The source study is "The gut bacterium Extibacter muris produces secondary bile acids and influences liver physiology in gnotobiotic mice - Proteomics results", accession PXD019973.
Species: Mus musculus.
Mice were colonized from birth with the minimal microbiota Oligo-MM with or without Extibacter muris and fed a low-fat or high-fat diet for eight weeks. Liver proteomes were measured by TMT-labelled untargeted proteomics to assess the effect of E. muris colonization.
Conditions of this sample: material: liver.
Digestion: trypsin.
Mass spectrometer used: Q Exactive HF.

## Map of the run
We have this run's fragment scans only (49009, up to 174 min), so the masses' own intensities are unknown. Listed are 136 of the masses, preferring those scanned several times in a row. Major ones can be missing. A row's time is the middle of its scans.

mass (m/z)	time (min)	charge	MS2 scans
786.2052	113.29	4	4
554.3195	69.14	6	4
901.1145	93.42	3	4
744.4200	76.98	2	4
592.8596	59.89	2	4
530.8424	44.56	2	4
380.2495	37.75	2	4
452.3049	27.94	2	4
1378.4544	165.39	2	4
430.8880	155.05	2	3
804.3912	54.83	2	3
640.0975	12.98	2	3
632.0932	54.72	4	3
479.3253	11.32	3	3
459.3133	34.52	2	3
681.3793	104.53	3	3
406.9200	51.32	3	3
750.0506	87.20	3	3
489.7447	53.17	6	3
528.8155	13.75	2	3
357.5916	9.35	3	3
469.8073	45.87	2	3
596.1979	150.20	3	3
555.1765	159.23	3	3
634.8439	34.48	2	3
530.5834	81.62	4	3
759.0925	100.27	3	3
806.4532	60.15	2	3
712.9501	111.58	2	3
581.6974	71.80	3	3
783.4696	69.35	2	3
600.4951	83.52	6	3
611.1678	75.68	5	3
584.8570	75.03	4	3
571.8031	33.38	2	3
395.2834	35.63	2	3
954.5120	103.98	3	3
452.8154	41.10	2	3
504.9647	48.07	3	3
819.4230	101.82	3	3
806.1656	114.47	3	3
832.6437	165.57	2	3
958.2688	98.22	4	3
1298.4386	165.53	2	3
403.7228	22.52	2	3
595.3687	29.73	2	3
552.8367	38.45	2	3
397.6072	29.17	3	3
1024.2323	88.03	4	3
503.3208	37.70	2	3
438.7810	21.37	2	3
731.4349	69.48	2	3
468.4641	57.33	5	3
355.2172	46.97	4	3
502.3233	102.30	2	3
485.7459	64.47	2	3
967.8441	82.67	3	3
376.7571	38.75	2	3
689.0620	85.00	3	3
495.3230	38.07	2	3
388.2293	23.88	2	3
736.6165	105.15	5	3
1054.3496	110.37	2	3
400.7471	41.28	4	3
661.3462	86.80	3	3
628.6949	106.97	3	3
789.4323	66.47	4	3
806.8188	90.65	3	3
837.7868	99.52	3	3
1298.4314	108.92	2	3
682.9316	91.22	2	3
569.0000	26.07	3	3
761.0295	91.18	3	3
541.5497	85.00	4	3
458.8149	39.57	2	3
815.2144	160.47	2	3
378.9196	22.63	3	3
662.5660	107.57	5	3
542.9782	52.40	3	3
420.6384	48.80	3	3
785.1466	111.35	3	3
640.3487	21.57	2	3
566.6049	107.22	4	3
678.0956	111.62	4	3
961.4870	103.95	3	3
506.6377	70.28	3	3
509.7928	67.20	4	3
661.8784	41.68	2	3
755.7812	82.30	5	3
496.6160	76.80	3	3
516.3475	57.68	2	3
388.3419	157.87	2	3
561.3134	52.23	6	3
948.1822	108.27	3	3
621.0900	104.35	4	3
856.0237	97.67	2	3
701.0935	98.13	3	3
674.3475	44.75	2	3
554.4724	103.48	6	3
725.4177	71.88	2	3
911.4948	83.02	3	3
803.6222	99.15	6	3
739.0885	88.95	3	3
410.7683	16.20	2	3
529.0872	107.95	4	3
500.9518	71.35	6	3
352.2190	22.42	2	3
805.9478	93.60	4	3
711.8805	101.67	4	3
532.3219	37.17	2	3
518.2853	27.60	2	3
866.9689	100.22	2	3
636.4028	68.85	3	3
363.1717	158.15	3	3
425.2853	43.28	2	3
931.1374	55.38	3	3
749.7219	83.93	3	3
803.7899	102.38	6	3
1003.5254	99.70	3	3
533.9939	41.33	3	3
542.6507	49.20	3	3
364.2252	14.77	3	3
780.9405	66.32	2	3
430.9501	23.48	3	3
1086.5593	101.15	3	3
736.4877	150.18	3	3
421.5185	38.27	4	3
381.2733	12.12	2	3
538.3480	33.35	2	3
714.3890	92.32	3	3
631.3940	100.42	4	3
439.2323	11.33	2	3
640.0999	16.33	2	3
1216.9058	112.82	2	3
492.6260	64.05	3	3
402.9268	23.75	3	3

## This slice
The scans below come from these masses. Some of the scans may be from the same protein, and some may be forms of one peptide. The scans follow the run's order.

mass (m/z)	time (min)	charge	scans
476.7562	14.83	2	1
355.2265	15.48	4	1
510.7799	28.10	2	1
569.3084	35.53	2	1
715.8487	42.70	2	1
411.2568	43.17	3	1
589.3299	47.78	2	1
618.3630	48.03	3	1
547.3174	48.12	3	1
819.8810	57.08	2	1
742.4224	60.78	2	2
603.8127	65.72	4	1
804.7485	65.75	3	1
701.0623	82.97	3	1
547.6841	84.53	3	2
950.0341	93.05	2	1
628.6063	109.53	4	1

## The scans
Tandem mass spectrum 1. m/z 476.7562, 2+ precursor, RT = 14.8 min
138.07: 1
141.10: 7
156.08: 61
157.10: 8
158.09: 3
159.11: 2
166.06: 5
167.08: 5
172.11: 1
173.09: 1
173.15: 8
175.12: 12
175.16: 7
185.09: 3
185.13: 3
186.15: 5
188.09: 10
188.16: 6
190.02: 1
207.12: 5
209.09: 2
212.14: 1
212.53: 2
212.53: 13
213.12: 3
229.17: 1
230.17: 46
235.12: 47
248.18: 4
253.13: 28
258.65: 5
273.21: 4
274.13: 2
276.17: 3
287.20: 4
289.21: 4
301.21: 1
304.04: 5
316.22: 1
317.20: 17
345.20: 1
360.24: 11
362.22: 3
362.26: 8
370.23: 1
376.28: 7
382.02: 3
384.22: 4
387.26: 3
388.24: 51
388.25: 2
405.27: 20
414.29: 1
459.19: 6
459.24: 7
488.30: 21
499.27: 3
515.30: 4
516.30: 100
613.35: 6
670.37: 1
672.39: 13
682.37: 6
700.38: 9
Ranked matches:
* (tmt)-SAQPSPH 98%
Protein: Lipoma-preferred partner homolog (Lpp, Q8BFW7)
Ions assigned:
* 138.07 = y1-H2O
* 156.08 = y1
* 157.10 = internal-PS-CO
* 167.08 = internal-PS-H2O
* 185.09 = internal-PS
* 230.17 = intact tag
* 235.12 = y2-H2O
* 253.13 = y2
* 289.21 = a1
* 317.20 = b1
* 360.24 = a2
* 370.23 = b2-H2O
* 388.24 = b2
* 488.30 = a3
* 499.27 = b3-NH3
* 516.30 = b3
* 613.35 = b4
* 672.39 = a5
* 682.37 = b5-H2O
* 700.38 = b5

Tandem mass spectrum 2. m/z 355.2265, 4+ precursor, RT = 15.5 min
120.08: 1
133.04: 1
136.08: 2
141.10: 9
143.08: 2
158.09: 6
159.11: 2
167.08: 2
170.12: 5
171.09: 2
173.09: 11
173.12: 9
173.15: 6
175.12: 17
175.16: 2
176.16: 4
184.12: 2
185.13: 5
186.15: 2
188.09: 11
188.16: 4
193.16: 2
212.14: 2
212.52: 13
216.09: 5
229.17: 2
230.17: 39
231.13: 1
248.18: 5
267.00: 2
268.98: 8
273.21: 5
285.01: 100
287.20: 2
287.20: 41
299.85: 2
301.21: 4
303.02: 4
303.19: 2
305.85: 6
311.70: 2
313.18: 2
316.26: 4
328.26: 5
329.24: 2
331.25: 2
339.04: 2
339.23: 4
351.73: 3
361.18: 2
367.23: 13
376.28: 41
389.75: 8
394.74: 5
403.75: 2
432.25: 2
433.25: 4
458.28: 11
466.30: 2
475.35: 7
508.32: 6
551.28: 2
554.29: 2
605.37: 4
Ranked matches:
* (tmt)-HVRPSHVK(tmt) 98%
Protein: Pyrethroid hydrolase Ces2a (Ces2a, Q8QZR3)
Ions assigned:
* 184.12 = b1++
* 230.17 = intact tag
* 303.19 = b3-NH3++
* 311.70 = b3++
* 339.23 = a1
* 367.23 = b1
* 376.28 = y1
* 394.74 = b5-H2O++
* 403.75 = b5++
* 466.30 = b2
* 475.35 = y2
* 605.37 = b3-NH3

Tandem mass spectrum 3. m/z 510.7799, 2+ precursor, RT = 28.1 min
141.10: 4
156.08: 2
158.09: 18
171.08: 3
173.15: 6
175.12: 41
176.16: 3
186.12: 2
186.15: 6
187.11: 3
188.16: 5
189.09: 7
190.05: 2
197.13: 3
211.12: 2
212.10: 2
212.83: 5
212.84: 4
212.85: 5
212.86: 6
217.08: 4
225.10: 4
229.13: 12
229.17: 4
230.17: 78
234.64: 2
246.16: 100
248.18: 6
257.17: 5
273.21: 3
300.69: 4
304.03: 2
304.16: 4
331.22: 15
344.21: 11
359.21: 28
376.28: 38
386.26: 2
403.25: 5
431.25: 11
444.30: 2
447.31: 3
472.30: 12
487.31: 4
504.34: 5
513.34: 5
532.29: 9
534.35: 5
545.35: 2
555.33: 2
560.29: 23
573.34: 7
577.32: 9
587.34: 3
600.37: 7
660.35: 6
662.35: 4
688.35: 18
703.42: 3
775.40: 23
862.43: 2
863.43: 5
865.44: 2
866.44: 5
Ranked matches:
* (tmt)-ELTSDAR 95%
Protein: LIM and senescent cell antigen-like-containing domain protein 2 (Lims2, Q91XD2)
Ions assigned:
* 158.09 = y1-NH3
* 171.08 = internal-TS-H2O
* 175.12 = y1
* 189.09 = internal-TS
* 229.13 = y2-NH3
* 230.17 = intact tag
* 246.16 = y2
* 331.22 = a1
* 359.21 = b1
* 444.30 = a2
* 472.30 = b2
* 545.35 = a3
* 555.33 = b3-H2O
* 573.34 = b3
* 662.35 = y6
* 775.40 = b5

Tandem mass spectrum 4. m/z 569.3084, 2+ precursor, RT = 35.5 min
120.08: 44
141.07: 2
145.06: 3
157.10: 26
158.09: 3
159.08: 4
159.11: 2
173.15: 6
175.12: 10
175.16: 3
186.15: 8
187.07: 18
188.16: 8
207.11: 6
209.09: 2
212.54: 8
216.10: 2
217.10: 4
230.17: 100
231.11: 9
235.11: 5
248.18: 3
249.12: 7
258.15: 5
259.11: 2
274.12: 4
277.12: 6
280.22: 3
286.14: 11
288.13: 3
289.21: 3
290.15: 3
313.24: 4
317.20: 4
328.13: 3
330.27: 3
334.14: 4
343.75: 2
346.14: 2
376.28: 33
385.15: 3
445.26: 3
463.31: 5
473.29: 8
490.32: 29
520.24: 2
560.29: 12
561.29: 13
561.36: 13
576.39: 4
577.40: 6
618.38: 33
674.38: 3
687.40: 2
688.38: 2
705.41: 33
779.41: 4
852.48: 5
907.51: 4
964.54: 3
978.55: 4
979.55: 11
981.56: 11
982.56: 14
Ranked matches:
* VGEFSGANK(tmt) 99%
Protein: Thioredoxin (Txn, P10639)
Ions assigned:
* 120.08 = Imm-F
* 145.06 = internal-SG
* 157.10 = b2
* 159.08 = internal-GE-CO
* 187.07 = internal-GE
* 207.11 = internal-FS-CO
* 216.10 = internal-SGA
* 217.10 = internal-FS-H2O
* 230.17 = intact tag
* 235.11 = internal-FS
* 249.12 = internal-EF-CO
* 258.15 = a3
* 259.11 = internal-EF-H2O
* 277.12 = internal-EF
* 286.14 = b3
* 334.14 = internal-GEF
* 376.28 = y1
* 473.29 = y2-NH3
* 490.32 = y2
* 520.24 = b5
* 561.36 = y3
* 618.38 = y4
* 687.40 = y5-H2O
* 688.38 = y5-NH3
* 705.41 = y5
* 852.48 = y6

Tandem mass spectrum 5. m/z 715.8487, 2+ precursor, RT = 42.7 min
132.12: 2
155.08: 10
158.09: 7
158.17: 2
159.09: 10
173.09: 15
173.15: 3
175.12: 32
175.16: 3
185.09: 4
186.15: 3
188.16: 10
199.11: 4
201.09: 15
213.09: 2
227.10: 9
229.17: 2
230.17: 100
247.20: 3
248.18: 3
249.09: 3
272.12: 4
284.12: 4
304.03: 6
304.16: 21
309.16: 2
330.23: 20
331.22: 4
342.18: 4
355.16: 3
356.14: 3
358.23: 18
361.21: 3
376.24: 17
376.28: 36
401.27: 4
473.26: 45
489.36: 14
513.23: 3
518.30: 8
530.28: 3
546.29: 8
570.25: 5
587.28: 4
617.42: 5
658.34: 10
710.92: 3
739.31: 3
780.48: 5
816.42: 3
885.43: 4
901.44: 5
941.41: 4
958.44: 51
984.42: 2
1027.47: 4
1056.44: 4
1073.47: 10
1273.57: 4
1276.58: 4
Ranked matches:
* (tmt)-QN(deam)GQWGPEER 99%
Protein: Galectin-9 (Lgals9, O08573)
Ions assigned:
* 155.08 = internal-GP
* 158.09 = y1-NH3
* 159.09 = Imm-W
* 175.12 = y1
* 199.11 = internal-PE-CO
* 227.10 = internal-PE
* 230.17 = intact tag
* 284.12 = internal-GPE
* 304.16 = y2
* 330.23 = a1
* 356.14 = internal-PEE
* 358.23 = b1
* 473.26 = b2
* 513.23 = y4-NH3
* 530.28 = b3
* 570.25 = y5-NH3
* 587.28 = y5
* 658.34 = b4
* 901.44 = b6
* 941.41 = y8-NH3
* 958.44 = y8
* 1056.44 = y9-NH3
* 1073.47 = y9

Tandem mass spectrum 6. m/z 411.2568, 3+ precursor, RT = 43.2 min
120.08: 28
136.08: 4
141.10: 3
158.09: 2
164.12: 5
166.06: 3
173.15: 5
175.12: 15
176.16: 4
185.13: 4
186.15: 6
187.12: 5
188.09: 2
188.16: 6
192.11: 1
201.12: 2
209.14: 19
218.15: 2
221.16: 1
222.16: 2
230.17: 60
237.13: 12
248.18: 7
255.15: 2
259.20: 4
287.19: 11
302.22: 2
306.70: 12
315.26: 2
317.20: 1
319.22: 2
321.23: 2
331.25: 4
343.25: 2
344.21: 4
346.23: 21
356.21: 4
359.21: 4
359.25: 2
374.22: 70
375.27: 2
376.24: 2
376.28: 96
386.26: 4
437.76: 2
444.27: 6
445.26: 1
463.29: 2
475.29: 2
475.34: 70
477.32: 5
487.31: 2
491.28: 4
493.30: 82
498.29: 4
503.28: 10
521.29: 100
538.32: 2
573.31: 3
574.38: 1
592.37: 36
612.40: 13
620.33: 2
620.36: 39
Ranked matches:
* (tmt)-GSFVHVK(tmt) 99%
Protein: Pyrethroid hydrolase Ces2a (Ces2a, Q8QZR3)
Ions assigned:
* 120.08 = Imm-F
* 209.14 = internal-VH-CO
* 230.17 = intact tag
* 237.13 = internal-VH
* 259.20 = a1
* 287.19 = b1
* 306.70 = y3++
* 346.23 = a2
* 356.21 = b2-H2O
* 359.25 = y1-NH3
* 374.22 = b2
* 376.28 = y1
* 475.34 = y2
* 493.30 = a3
* 503.28 = b3-H2O
* 521.29 = b3
* 592.37 = a4
* 612.40 = y3
* 620.36 = b4

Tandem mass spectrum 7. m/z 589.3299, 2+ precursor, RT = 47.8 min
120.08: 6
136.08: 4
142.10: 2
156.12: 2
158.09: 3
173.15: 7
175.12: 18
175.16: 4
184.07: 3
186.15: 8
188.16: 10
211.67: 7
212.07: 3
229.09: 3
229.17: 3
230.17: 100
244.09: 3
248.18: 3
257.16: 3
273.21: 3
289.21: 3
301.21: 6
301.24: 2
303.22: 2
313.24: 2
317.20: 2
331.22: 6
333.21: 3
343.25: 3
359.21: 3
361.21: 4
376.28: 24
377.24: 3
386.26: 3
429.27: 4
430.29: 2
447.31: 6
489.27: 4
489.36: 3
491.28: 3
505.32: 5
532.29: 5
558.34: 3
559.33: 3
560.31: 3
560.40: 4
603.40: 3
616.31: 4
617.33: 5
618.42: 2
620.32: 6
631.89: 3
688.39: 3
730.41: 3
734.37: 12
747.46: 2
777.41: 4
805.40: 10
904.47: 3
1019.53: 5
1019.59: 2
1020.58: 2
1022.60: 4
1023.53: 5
Ranked matches:
* (tmt)-FNENAVVR 99%
Protein: Galectin-9 (Lgals9, O08573)
Ions assigned:
* 120.08 = Imm-F
* 158.09 = y1-NH3
* 175.12 = y1
* 230.17 = intact tag
* 257.16 = y2-NH3
* 377.24 = b1
* 491.28 = b2
* 558.34 = y5
* 620.32 = b3
* 734.37 = b4
* 777.41 = a5
* 805.40 = b5
* 904.47 = b6

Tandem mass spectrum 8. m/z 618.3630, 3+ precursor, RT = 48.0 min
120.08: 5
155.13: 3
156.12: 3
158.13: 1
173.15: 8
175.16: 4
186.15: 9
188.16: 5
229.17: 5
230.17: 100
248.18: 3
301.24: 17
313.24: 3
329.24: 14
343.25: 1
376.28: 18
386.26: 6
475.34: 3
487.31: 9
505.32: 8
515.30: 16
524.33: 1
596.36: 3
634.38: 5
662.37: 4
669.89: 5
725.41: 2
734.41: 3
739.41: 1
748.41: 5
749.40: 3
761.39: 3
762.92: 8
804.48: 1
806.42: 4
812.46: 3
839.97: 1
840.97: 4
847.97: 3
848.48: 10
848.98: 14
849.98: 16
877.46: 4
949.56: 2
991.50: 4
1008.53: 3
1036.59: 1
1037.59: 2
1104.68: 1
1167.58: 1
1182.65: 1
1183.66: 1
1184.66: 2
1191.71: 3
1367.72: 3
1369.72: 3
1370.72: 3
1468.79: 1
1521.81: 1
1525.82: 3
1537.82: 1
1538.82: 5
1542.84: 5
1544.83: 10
Ranked matches:
* (tmt)-VGEFSGANK(tmt)EK(tmt) 99%
Protein: Thioredoxin (Txn, P10639)
Ions assigned:
* 120.08 = Imm-F
* 230.17 = intact tag
* 301.24 = a1
* 329.24 = b1
* 376.28 = y1
* 386.26 = b2
* 487.31 = a3
* 505.32 = y2
* 515.30 = b3
* 524.33 = y5++
* 596.36 = y7++
* 634.38 = a4
* 662.37 = b4
* 669.89 = y8++
* 725.41 = y9-H2O++
* 734.41 = y9++
* 739.41 = b10++
* 749.40 = b5
* 762.92 = y10++
* 806.42 = b6
* 877.46 = b7
* 991.50 = b8
* 1104.68 = y6
* 1191.71 = y7

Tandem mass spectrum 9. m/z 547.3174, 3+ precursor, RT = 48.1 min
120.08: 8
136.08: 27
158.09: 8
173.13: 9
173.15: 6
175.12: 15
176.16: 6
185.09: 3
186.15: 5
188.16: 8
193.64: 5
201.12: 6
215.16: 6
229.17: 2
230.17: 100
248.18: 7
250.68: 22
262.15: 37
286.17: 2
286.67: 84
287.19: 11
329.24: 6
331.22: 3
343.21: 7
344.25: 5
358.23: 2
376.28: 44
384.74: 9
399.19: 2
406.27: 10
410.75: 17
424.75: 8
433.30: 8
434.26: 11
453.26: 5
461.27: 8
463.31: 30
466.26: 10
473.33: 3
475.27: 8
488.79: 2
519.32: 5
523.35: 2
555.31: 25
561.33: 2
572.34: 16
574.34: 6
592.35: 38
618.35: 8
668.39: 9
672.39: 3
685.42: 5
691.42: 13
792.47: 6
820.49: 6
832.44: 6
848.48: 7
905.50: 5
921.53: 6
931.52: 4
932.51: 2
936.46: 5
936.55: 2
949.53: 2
Ranked matches:
* (tmt)-RADLYTVESK(tmt) 99%
Protein: Omega-amidase NIT2 (Nit2, Q9JHW2)
Ions assigned:
* 136.08 = Imm-Y
* 173.13 = internal-TV-CO
* 193.64 = b1++
* 201.12 = internal-TV
* 230.17 = intact tag
* 286.67 = b3++
* 343.21 = b4++
* 376.28 = y1
* 424.75 = b5++
* 463.31 = y2
* 466.26 = b6-H2O++
* 475.27 = b6++
* 555.31 = b3-NH3
* 572.34 = b3
* 574.34 = y3-H2O
* 592.35 = y3
* 668.39 = b4-NH3
* 685.42 = b4
* 691.42 = y4
* 792.47 = y5
* 820.49 = a5
* 848.48 = b5
* 921.53 = a6
* 931.52 = b6-H2O
* 932.51 = b6-NH3
* 949.53 = b6

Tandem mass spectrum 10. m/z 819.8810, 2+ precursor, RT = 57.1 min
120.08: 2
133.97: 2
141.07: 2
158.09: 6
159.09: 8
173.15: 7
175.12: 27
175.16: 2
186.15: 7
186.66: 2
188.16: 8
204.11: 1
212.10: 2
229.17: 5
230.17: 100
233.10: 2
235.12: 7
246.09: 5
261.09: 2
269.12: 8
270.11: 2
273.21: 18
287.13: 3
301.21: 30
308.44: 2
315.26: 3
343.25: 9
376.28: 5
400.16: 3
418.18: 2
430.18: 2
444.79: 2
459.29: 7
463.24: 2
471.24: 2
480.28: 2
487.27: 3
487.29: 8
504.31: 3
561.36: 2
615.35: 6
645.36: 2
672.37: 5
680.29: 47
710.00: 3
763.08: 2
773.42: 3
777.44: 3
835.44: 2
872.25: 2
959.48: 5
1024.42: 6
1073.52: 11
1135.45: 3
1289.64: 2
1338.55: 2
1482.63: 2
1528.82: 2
Ranked matches:
* (tmt)-AWQGTADGGMMER 99%
Protein: Scaffold attachment factor B1 (Safb, D3YXK2)
Ions assigned:
* 158.09 = y1-NH3
* 159.09 = Imm-W
* 175.12 = y1
* 230.17 = intact tag
* 233.10 = internal-ME-CO
* 246.09 = internal-GGM
* 261.09 = internal-ME
* 273.21 = a1
* 287.13 = y2-NH3
* 301.21 = b1
* 418.18 = y3-NH3
* 459.29 = a2
* 487.29 = b2
* 615.35 = b3
* 672.37 = b4
* 680.29 = y6
* 773.42 = b5
* 959.48 = b7
* 1024.42 = y10
* 1073.52 = b9
* 1135.45 = y11-NH3
* 1338.55 = y12

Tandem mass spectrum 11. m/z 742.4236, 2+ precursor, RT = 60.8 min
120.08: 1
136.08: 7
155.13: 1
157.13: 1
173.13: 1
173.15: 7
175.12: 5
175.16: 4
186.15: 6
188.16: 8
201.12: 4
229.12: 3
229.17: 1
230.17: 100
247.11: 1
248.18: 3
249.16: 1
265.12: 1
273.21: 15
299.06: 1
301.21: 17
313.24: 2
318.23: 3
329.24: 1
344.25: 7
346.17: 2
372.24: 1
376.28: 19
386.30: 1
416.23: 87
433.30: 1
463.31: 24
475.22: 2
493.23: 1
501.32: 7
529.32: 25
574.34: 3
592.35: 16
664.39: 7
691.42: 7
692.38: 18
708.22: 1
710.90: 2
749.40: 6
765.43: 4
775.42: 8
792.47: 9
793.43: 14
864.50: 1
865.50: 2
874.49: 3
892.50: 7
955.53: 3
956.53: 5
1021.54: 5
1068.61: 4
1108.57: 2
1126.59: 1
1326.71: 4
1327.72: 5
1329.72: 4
Against scan 9, the neutral mass is about 156.10 Da lighter. Shared peaks include scan 9's y1, y2, y3, y4 and y5. Moved by the same mass: scan 9's b3 to 416.23 (b2 here), b4 to 529.32 (b3 here), b5 to 692.38 (b4 here), b6 to 793.43 (b5 here).
Ranked matches:
* (tmt)-ADLYTVESK(tmt) 99%
Protein: Omega-amidase NIT2 (Nit2, Q9JHW2)
Ions assigned:
* 136.08 = Imm-Y
* 173.13 = internal-TV-CO
* 201.12 = internal-TV
* 229.12 = internal-DL
* 230.17 = intact tag
* 247.11 = internal-YT-H2O
* 265.12 = internal-YT
* 273.21 = a1
* 301.21 = b1
* 376.28 = y1
* 416.23 = b2
* 463.31 = y2
* 493.23 = internal-DLYT
* 501.32 = a3
* 529.32 = b3
* 574.34 = y3-H2O
* 592.35 = y3
* 664.39 = a4
* 691.42 = y4
* 692.38 = b4
* 765.43 = a5
* 775.42 = b5-H2O
* 792.47 = y5
* 793.43 = b5
* 864.50 = a6
* 874.49 = b6-H2O
* 892.50 = b6
* 955.53 = y6
* 1021.54 = b7
* 1068.61 = y7
* 1108.57 = b8

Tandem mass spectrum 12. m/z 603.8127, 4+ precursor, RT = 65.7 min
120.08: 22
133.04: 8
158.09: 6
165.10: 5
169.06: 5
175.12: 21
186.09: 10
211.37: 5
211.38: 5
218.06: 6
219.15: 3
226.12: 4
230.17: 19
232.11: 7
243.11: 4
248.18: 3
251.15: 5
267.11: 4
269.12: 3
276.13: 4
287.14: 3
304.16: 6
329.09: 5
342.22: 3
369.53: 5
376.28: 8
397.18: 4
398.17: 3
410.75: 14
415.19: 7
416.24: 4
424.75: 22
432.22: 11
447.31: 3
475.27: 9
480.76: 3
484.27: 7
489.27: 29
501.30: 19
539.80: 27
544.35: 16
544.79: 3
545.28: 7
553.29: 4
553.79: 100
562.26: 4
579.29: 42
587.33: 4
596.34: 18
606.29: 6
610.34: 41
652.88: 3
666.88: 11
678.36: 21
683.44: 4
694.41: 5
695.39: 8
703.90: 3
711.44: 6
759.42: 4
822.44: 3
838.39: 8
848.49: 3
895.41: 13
Ranked matches:
* (tmt)-RDPLHEELLGQGC(cam)VFQER 99%
Protein: Sarcosine dehydrogenase, mitochondrial (Sardh, Q99LB7)
Ions assigned:
* 120.08 = Imm-F
* 133.04 = Imm-C(cam)
* 158.09 = y1-NH3
* 175.12 = y1
* 186.09 = internal-GQ
* 218.06 = internal-GC(cam)
* 230.17 = intact tag
* 243.11 = internal-GQG
* 251.15 = b2++
* 267.11 = internal-HE
* 276.13 = internal-FQ
* 287.14 = y2-NH3
* 304.16 = y2
* 369.53 = b7+++
* 415.19 = y3-NH3
* 416.24 = b5-NH3++
* 424.75 = b5++
* 432.22 = y3
* 480.76 = b6-NH3++
* 484.27 = b2-NH3
* 489.27 = b6++
* 501.30 = b2
* 544.79 = b7-H2O++
* 545.28 = b7-NH3++
* 553.79 = b7++
* 562.26 = y4-NH3
* 579.29 = y4
* 606.29 = internal-PLHEE
* 610.34 = b8++
* 666.88 = b9++
* 678.36 = y5
* 683.44 = a4
* 694.41 = b4-NH3
* 695.39 = b10++
* 711.44 = b4
* 759.42 = b11++
* 838.39 = y6
* 848.49 = b5
* 895.41 = y7

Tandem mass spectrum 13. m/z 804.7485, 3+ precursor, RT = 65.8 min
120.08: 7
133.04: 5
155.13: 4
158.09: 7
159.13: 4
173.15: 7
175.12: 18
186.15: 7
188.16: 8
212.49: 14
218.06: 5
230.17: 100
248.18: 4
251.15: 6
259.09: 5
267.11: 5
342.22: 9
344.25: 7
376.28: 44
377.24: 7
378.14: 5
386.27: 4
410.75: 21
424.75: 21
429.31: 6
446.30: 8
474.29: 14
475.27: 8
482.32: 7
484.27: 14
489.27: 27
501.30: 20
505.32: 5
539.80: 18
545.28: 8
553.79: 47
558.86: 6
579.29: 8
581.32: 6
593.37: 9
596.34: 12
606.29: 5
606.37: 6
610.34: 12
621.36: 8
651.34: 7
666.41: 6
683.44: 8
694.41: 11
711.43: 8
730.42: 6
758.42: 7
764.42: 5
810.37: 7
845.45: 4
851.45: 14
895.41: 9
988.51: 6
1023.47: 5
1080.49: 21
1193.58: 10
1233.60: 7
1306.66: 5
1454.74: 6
Same neutral mass as scan 12, in a different charge state and at about the same time. The peaks in common include that scan's b4, b5++, b6++, b7++, b8++, y1, y4 and y7.
Ranked matches:
* (tmt)-RDPLHEELLGQGC(cam)VFQER 99%
Protein: Sarcosine dehydrogenase, mitochondrial (Sardh, Q99LB7)
Ions assigned:
* 120.08 = Imm-F
* 133.04 = Imm-C(cam)
* 158.09 = y1-NH3
* 175.12 = y1
* 230.17 = intact tag
* 251.15 = b2++
* 386.27 = b1
* 424.75 = b5++
* 484.27 = b2-NH3
* 489.27 = b6++
* 501.30 = b2
* 545.28 = b7-NH3++
* 553.79 = b7++
* 579.29 = y4
* 581.32 = b3-NH3
* 606.29 = internal-PLHEE
* 610.34 = b8++
* 683.44 = a4
* 694.41 = b4-NH3
* 711.43 = b4
* 895.41 = y7
* 1023.47 = y8
* 1080.49 = y9
* 1193.58 = y10
* 1306.66 = y11

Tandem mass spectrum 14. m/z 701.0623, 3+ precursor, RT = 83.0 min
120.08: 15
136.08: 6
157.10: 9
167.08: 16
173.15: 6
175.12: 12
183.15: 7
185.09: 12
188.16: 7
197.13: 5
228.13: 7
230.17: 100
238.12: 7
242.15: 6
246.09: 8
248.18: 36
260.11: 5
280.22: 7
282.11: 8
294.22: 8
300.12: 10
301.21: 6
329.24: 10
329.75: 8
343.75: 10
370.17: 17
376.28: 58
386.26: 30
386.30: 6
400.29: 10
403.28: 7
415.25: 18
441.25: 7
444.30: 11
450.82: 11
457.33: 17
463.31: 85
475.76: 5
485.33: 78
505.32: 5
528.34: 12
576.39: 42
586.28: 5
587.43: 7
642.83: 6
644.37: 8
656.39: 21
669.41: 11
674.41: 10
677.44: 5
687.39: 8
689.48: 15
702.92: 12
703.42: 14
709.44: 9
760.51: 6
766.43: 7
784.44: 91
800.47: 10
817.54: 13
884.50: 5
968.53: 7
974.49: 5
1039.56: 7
Ranked matches:
* (tmt)-VGVPSDPSANMGALISK(tmt) 99%
Protein: 2-aminomuconic semialdehyde dehydrogenase (Aldh8a1, Q8BH00)
Ions assigned:
* 157.10 = internal-GV
* 167.08 = internal-PS-H2O
* 185.09 = internal-PS
* 197.13 = internal-VP
* 230.17 = intact tag
* 242.15 = internal-GAL
* 246.09 = internal-NM
* 260.11 = internal-MGA
* 282.11 = internal-PSD-H2O
* 300.12 = internal-PSD
* 329.24 = b1
* 370.17 = internal-PSAN
* 376.28 = y1
* 386.26 = b2
* 457.33 = a3
* 463.31 = y2
* 485.33 = b3
* 576.39 = y3
* 669.41 = b5
* 689.48 = y4
* 760.51 = y5
* 766.43 = b6-H2O
* 784.44 = b6
* 817.54 = y6
* 968.53 = b8
* 1039.56 = b9

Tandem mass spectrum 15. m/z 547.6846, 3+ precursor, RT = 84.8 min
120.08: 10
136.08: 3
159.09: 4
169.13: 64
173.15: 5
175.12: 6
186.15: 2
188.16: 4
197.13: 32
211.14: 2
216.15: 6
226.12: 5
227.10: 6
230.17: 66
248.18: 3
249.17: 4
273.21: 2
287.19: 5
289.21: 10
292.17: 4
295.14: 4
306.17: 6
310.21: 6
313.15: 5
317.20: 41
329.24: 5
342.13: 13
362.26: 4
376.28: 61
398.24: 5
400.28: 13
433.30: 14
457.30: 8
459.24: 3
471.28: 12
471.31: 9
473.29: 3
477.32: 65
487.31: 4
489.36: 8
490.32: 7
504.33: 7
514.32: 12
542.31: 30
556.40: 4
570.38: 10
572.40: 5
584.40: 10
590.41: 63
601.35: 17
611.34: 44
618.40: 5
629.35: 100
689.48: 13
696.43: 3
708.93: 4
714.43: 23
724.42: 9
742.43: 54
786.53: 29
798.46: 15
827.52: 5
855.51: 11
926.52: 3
Ranked matches:
* (tmt)-SPGASLLPVLTK(tmt) 99%
Protein: Triokinase/FMN cyclase (Tkfc, Q8VC30)
Ions assigned:
* 169.13 = internal-PV-CO
* 197.13 = internal-PV
* 211.14 = internal-LP
* 226.12 = internal-PGA
* 230.17 = intact tag
* 287.19 = y3-NH3++
* 289.21 = a1
* 310.21 = internal-LPV
* 313.15 = internal-PGAS
* 317.20 = b1
* 376.28 = y1
* 471.28 = b3
* 477.32 = y2
* 514.32 = a4
* 542.31 = b4
* 572.40 = y3-H2O
* 590.41 = y3
* 601.35 = a5
* 611.34 = b5-H2O
* 629.35 = b5
* 689.48 = y4
* 714.43 = a6
* 724.42 = b6-H2O
* 742.43 = b6
* 786.53 = y5
* 827.52 = a7
* 855.51 = b7

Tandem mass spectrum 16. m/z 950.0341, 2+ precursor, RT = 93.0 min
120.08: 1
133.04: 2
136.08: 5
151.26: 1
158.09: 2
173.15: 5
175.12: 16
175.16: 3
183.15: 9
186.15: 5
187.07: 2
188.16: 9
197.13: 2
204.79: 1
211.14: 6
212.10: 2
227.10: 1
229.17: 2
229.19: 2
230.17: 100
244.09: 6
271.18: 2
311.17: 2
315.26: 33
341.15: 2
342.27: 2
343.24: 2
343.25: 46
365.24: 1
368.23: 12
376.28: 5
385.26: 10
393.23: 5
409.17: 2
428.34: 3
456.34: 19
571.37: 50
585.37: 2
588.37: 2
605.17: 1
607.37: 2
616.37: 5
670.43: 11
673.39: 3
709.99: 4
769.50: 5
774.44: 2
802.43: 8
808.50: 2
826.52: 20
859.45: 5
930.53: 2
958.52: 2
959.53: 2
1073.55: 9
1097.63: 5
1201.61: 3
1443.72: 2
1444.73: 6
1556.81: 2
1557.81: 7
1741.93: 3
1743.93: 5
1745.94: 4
Ranked matches:
* (tmt)-ILC(cam)GEGVDQLSLPLR 99%
Protein: 2-aminomuconic semialdehyde dehydrogenase (Aldh8a1, Q8BH00)
Ions assigned:
* 133.04 = Imm-C(cam)
* 158.09 = y1-NH3
* 175.12 = y1
* 183.15 = internal-LP-CO
* 187.07 = internal-GE
* 211.14 = internal-LP
* 230.17 = intact tag
* 244.09 = internal-DQ
* 271.18 = y2-NH3
* 315.26 = a1
* 343.25 = b1
* 368.23 = y3-NH3
* 385.26 = y3
* 428.34 = a2
* 456.34 = b2
* 585.37 = y5
* 588.37 = a3
* 616.37 = b3
* 673.39 = b4
* 774.44 = a5
* 802.43 = b5
* 808.50 = y7-H2O
* 826.52 = y7
* 859.45 = b6
* 930.53 = a7
* 958.52 = b7
* 959.53 = b7 iso1
* 1073.55 = b8
* 1097.63 = y10
* 1201.61 = b9
* 1443.72 = y13
* 1556.81 = y14

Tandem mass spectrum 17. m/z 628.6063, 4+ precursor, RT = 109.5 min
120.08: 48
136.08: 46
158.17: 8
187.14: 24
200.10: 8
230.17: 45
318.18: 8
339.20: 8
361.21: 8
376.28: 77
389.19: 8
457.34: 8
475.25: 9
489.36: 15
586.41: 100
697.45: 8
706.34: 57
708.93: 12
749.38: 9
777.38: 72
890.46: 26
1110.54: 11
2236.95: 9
Ranked matches:
* (tmt)-MGGSSGALYGLFLTAAAQPLK(tmt) 90%
Protein: Triokinase/FMN cyclase (Tkfc, Q8VC30)
Ions assigned:
* 120.08 = Imm-F
* 136.08 = Imm-Y
* 200.10 = internal-AQ
* 230.17 = intact tag
* 318.18 = internal-GLF
* 339.20 = internal-QPL
* 361.21 = b1
* 376.28 = y1
* 475.25 = b3
* 489.36 = y2
* 586.41 = y3
* 697.45 = y4-NH3
* 706.34 = b6
* 749.38 = a7
* 777.38 = b7
* 890.46 = b8
* 1110.54 = b10

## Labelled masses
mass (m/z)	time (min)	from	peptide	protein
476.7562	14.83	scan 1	(tmt)-SAQPSPH	Lpp
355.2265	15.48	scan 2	(tmt)-HVRPSHVK(tmt)	Ces2a
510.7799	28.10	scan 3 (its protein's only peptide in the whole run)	(tmt)-ELTSDAR	Lims2 (rests on one peptide)
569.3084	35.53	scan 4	VGEFSGANK(tmt)	Txn
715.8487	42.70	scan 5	(tmt)-QN(deam)GQWGPEER	Lgals9
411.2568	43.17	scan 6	(tmt)-GSFVHVK(tmt)	Ces2a
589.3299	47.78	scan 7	(tmt)-FNENAVVR	Lgals9
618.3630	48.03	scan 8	(tmt)-VGEFSGANK(tmt)EK(tmt)	Txn
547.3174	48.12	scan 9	(tmt)-RADLYTVESK(tmt)	Nit2
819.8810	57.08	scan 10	(tmt)-AWQGTADGGMMER	Safb
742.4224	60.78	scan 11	(tmt)-ADLYTVESK(tmt)	Nit2
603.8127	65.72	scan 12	(tmt)-RDPLHEELLGQGC(cam)VFQER	Sardh
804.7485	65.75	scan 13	(tmt)-RDPLHEELLGQGC(cam)VFQER	Sardh
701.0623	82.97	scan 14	(tmt)-VGVPSDPSANMGALISK(tmt)	Aldh8a1
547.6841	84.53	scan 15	(tmt)-SPGASLLPVLTK(tmt)	Tkfc
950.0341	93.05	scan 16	(tmt)-ILC(cam)GEGVDQLSLPLR	Aldh8a1
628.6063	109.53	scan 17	(tmt)-MGGSSGALYGLFLTAAAQPLK(tmt)	Tkfc

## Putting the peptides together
- Scans 2 and 6: 2 peptides of Pyrethroid hydrolase Ces2a (Ces2a, Q8QZR3). These scans cover residues 43-49 and 446-453 of its 558 residues.
- Scans 4 and 8: 2 peptides of Thioredoxin (Txn, P10639). These scans cover residues 86-96 of its 105 residues.
- Scans 5 and 7: 2 peptides of Galectin-9 (Lgals9, O08573). These scans cover residues 77-86 and 270-277 of its 353 residues.
- Scans 9 and 11: 2 peptides of Omega-amidase NIT2 (Nit2, Q9JHW2). These scans cover residues 265-274 of its 276 residues.
- Scans 14 and 16: 2 peptides of 2-aminomuconic semialdehyde dehydrogenase (Aldh8a1, Q8BH00). These scans cover residues 316-332 and 352-366 of its 487 residues.
- Scans 15 and 17: 2 peptides of Triokinase/FMN cyclase (Tkfc, Q8VC30). These scans cover residues 443-463 and 511-522 of its 578 residues.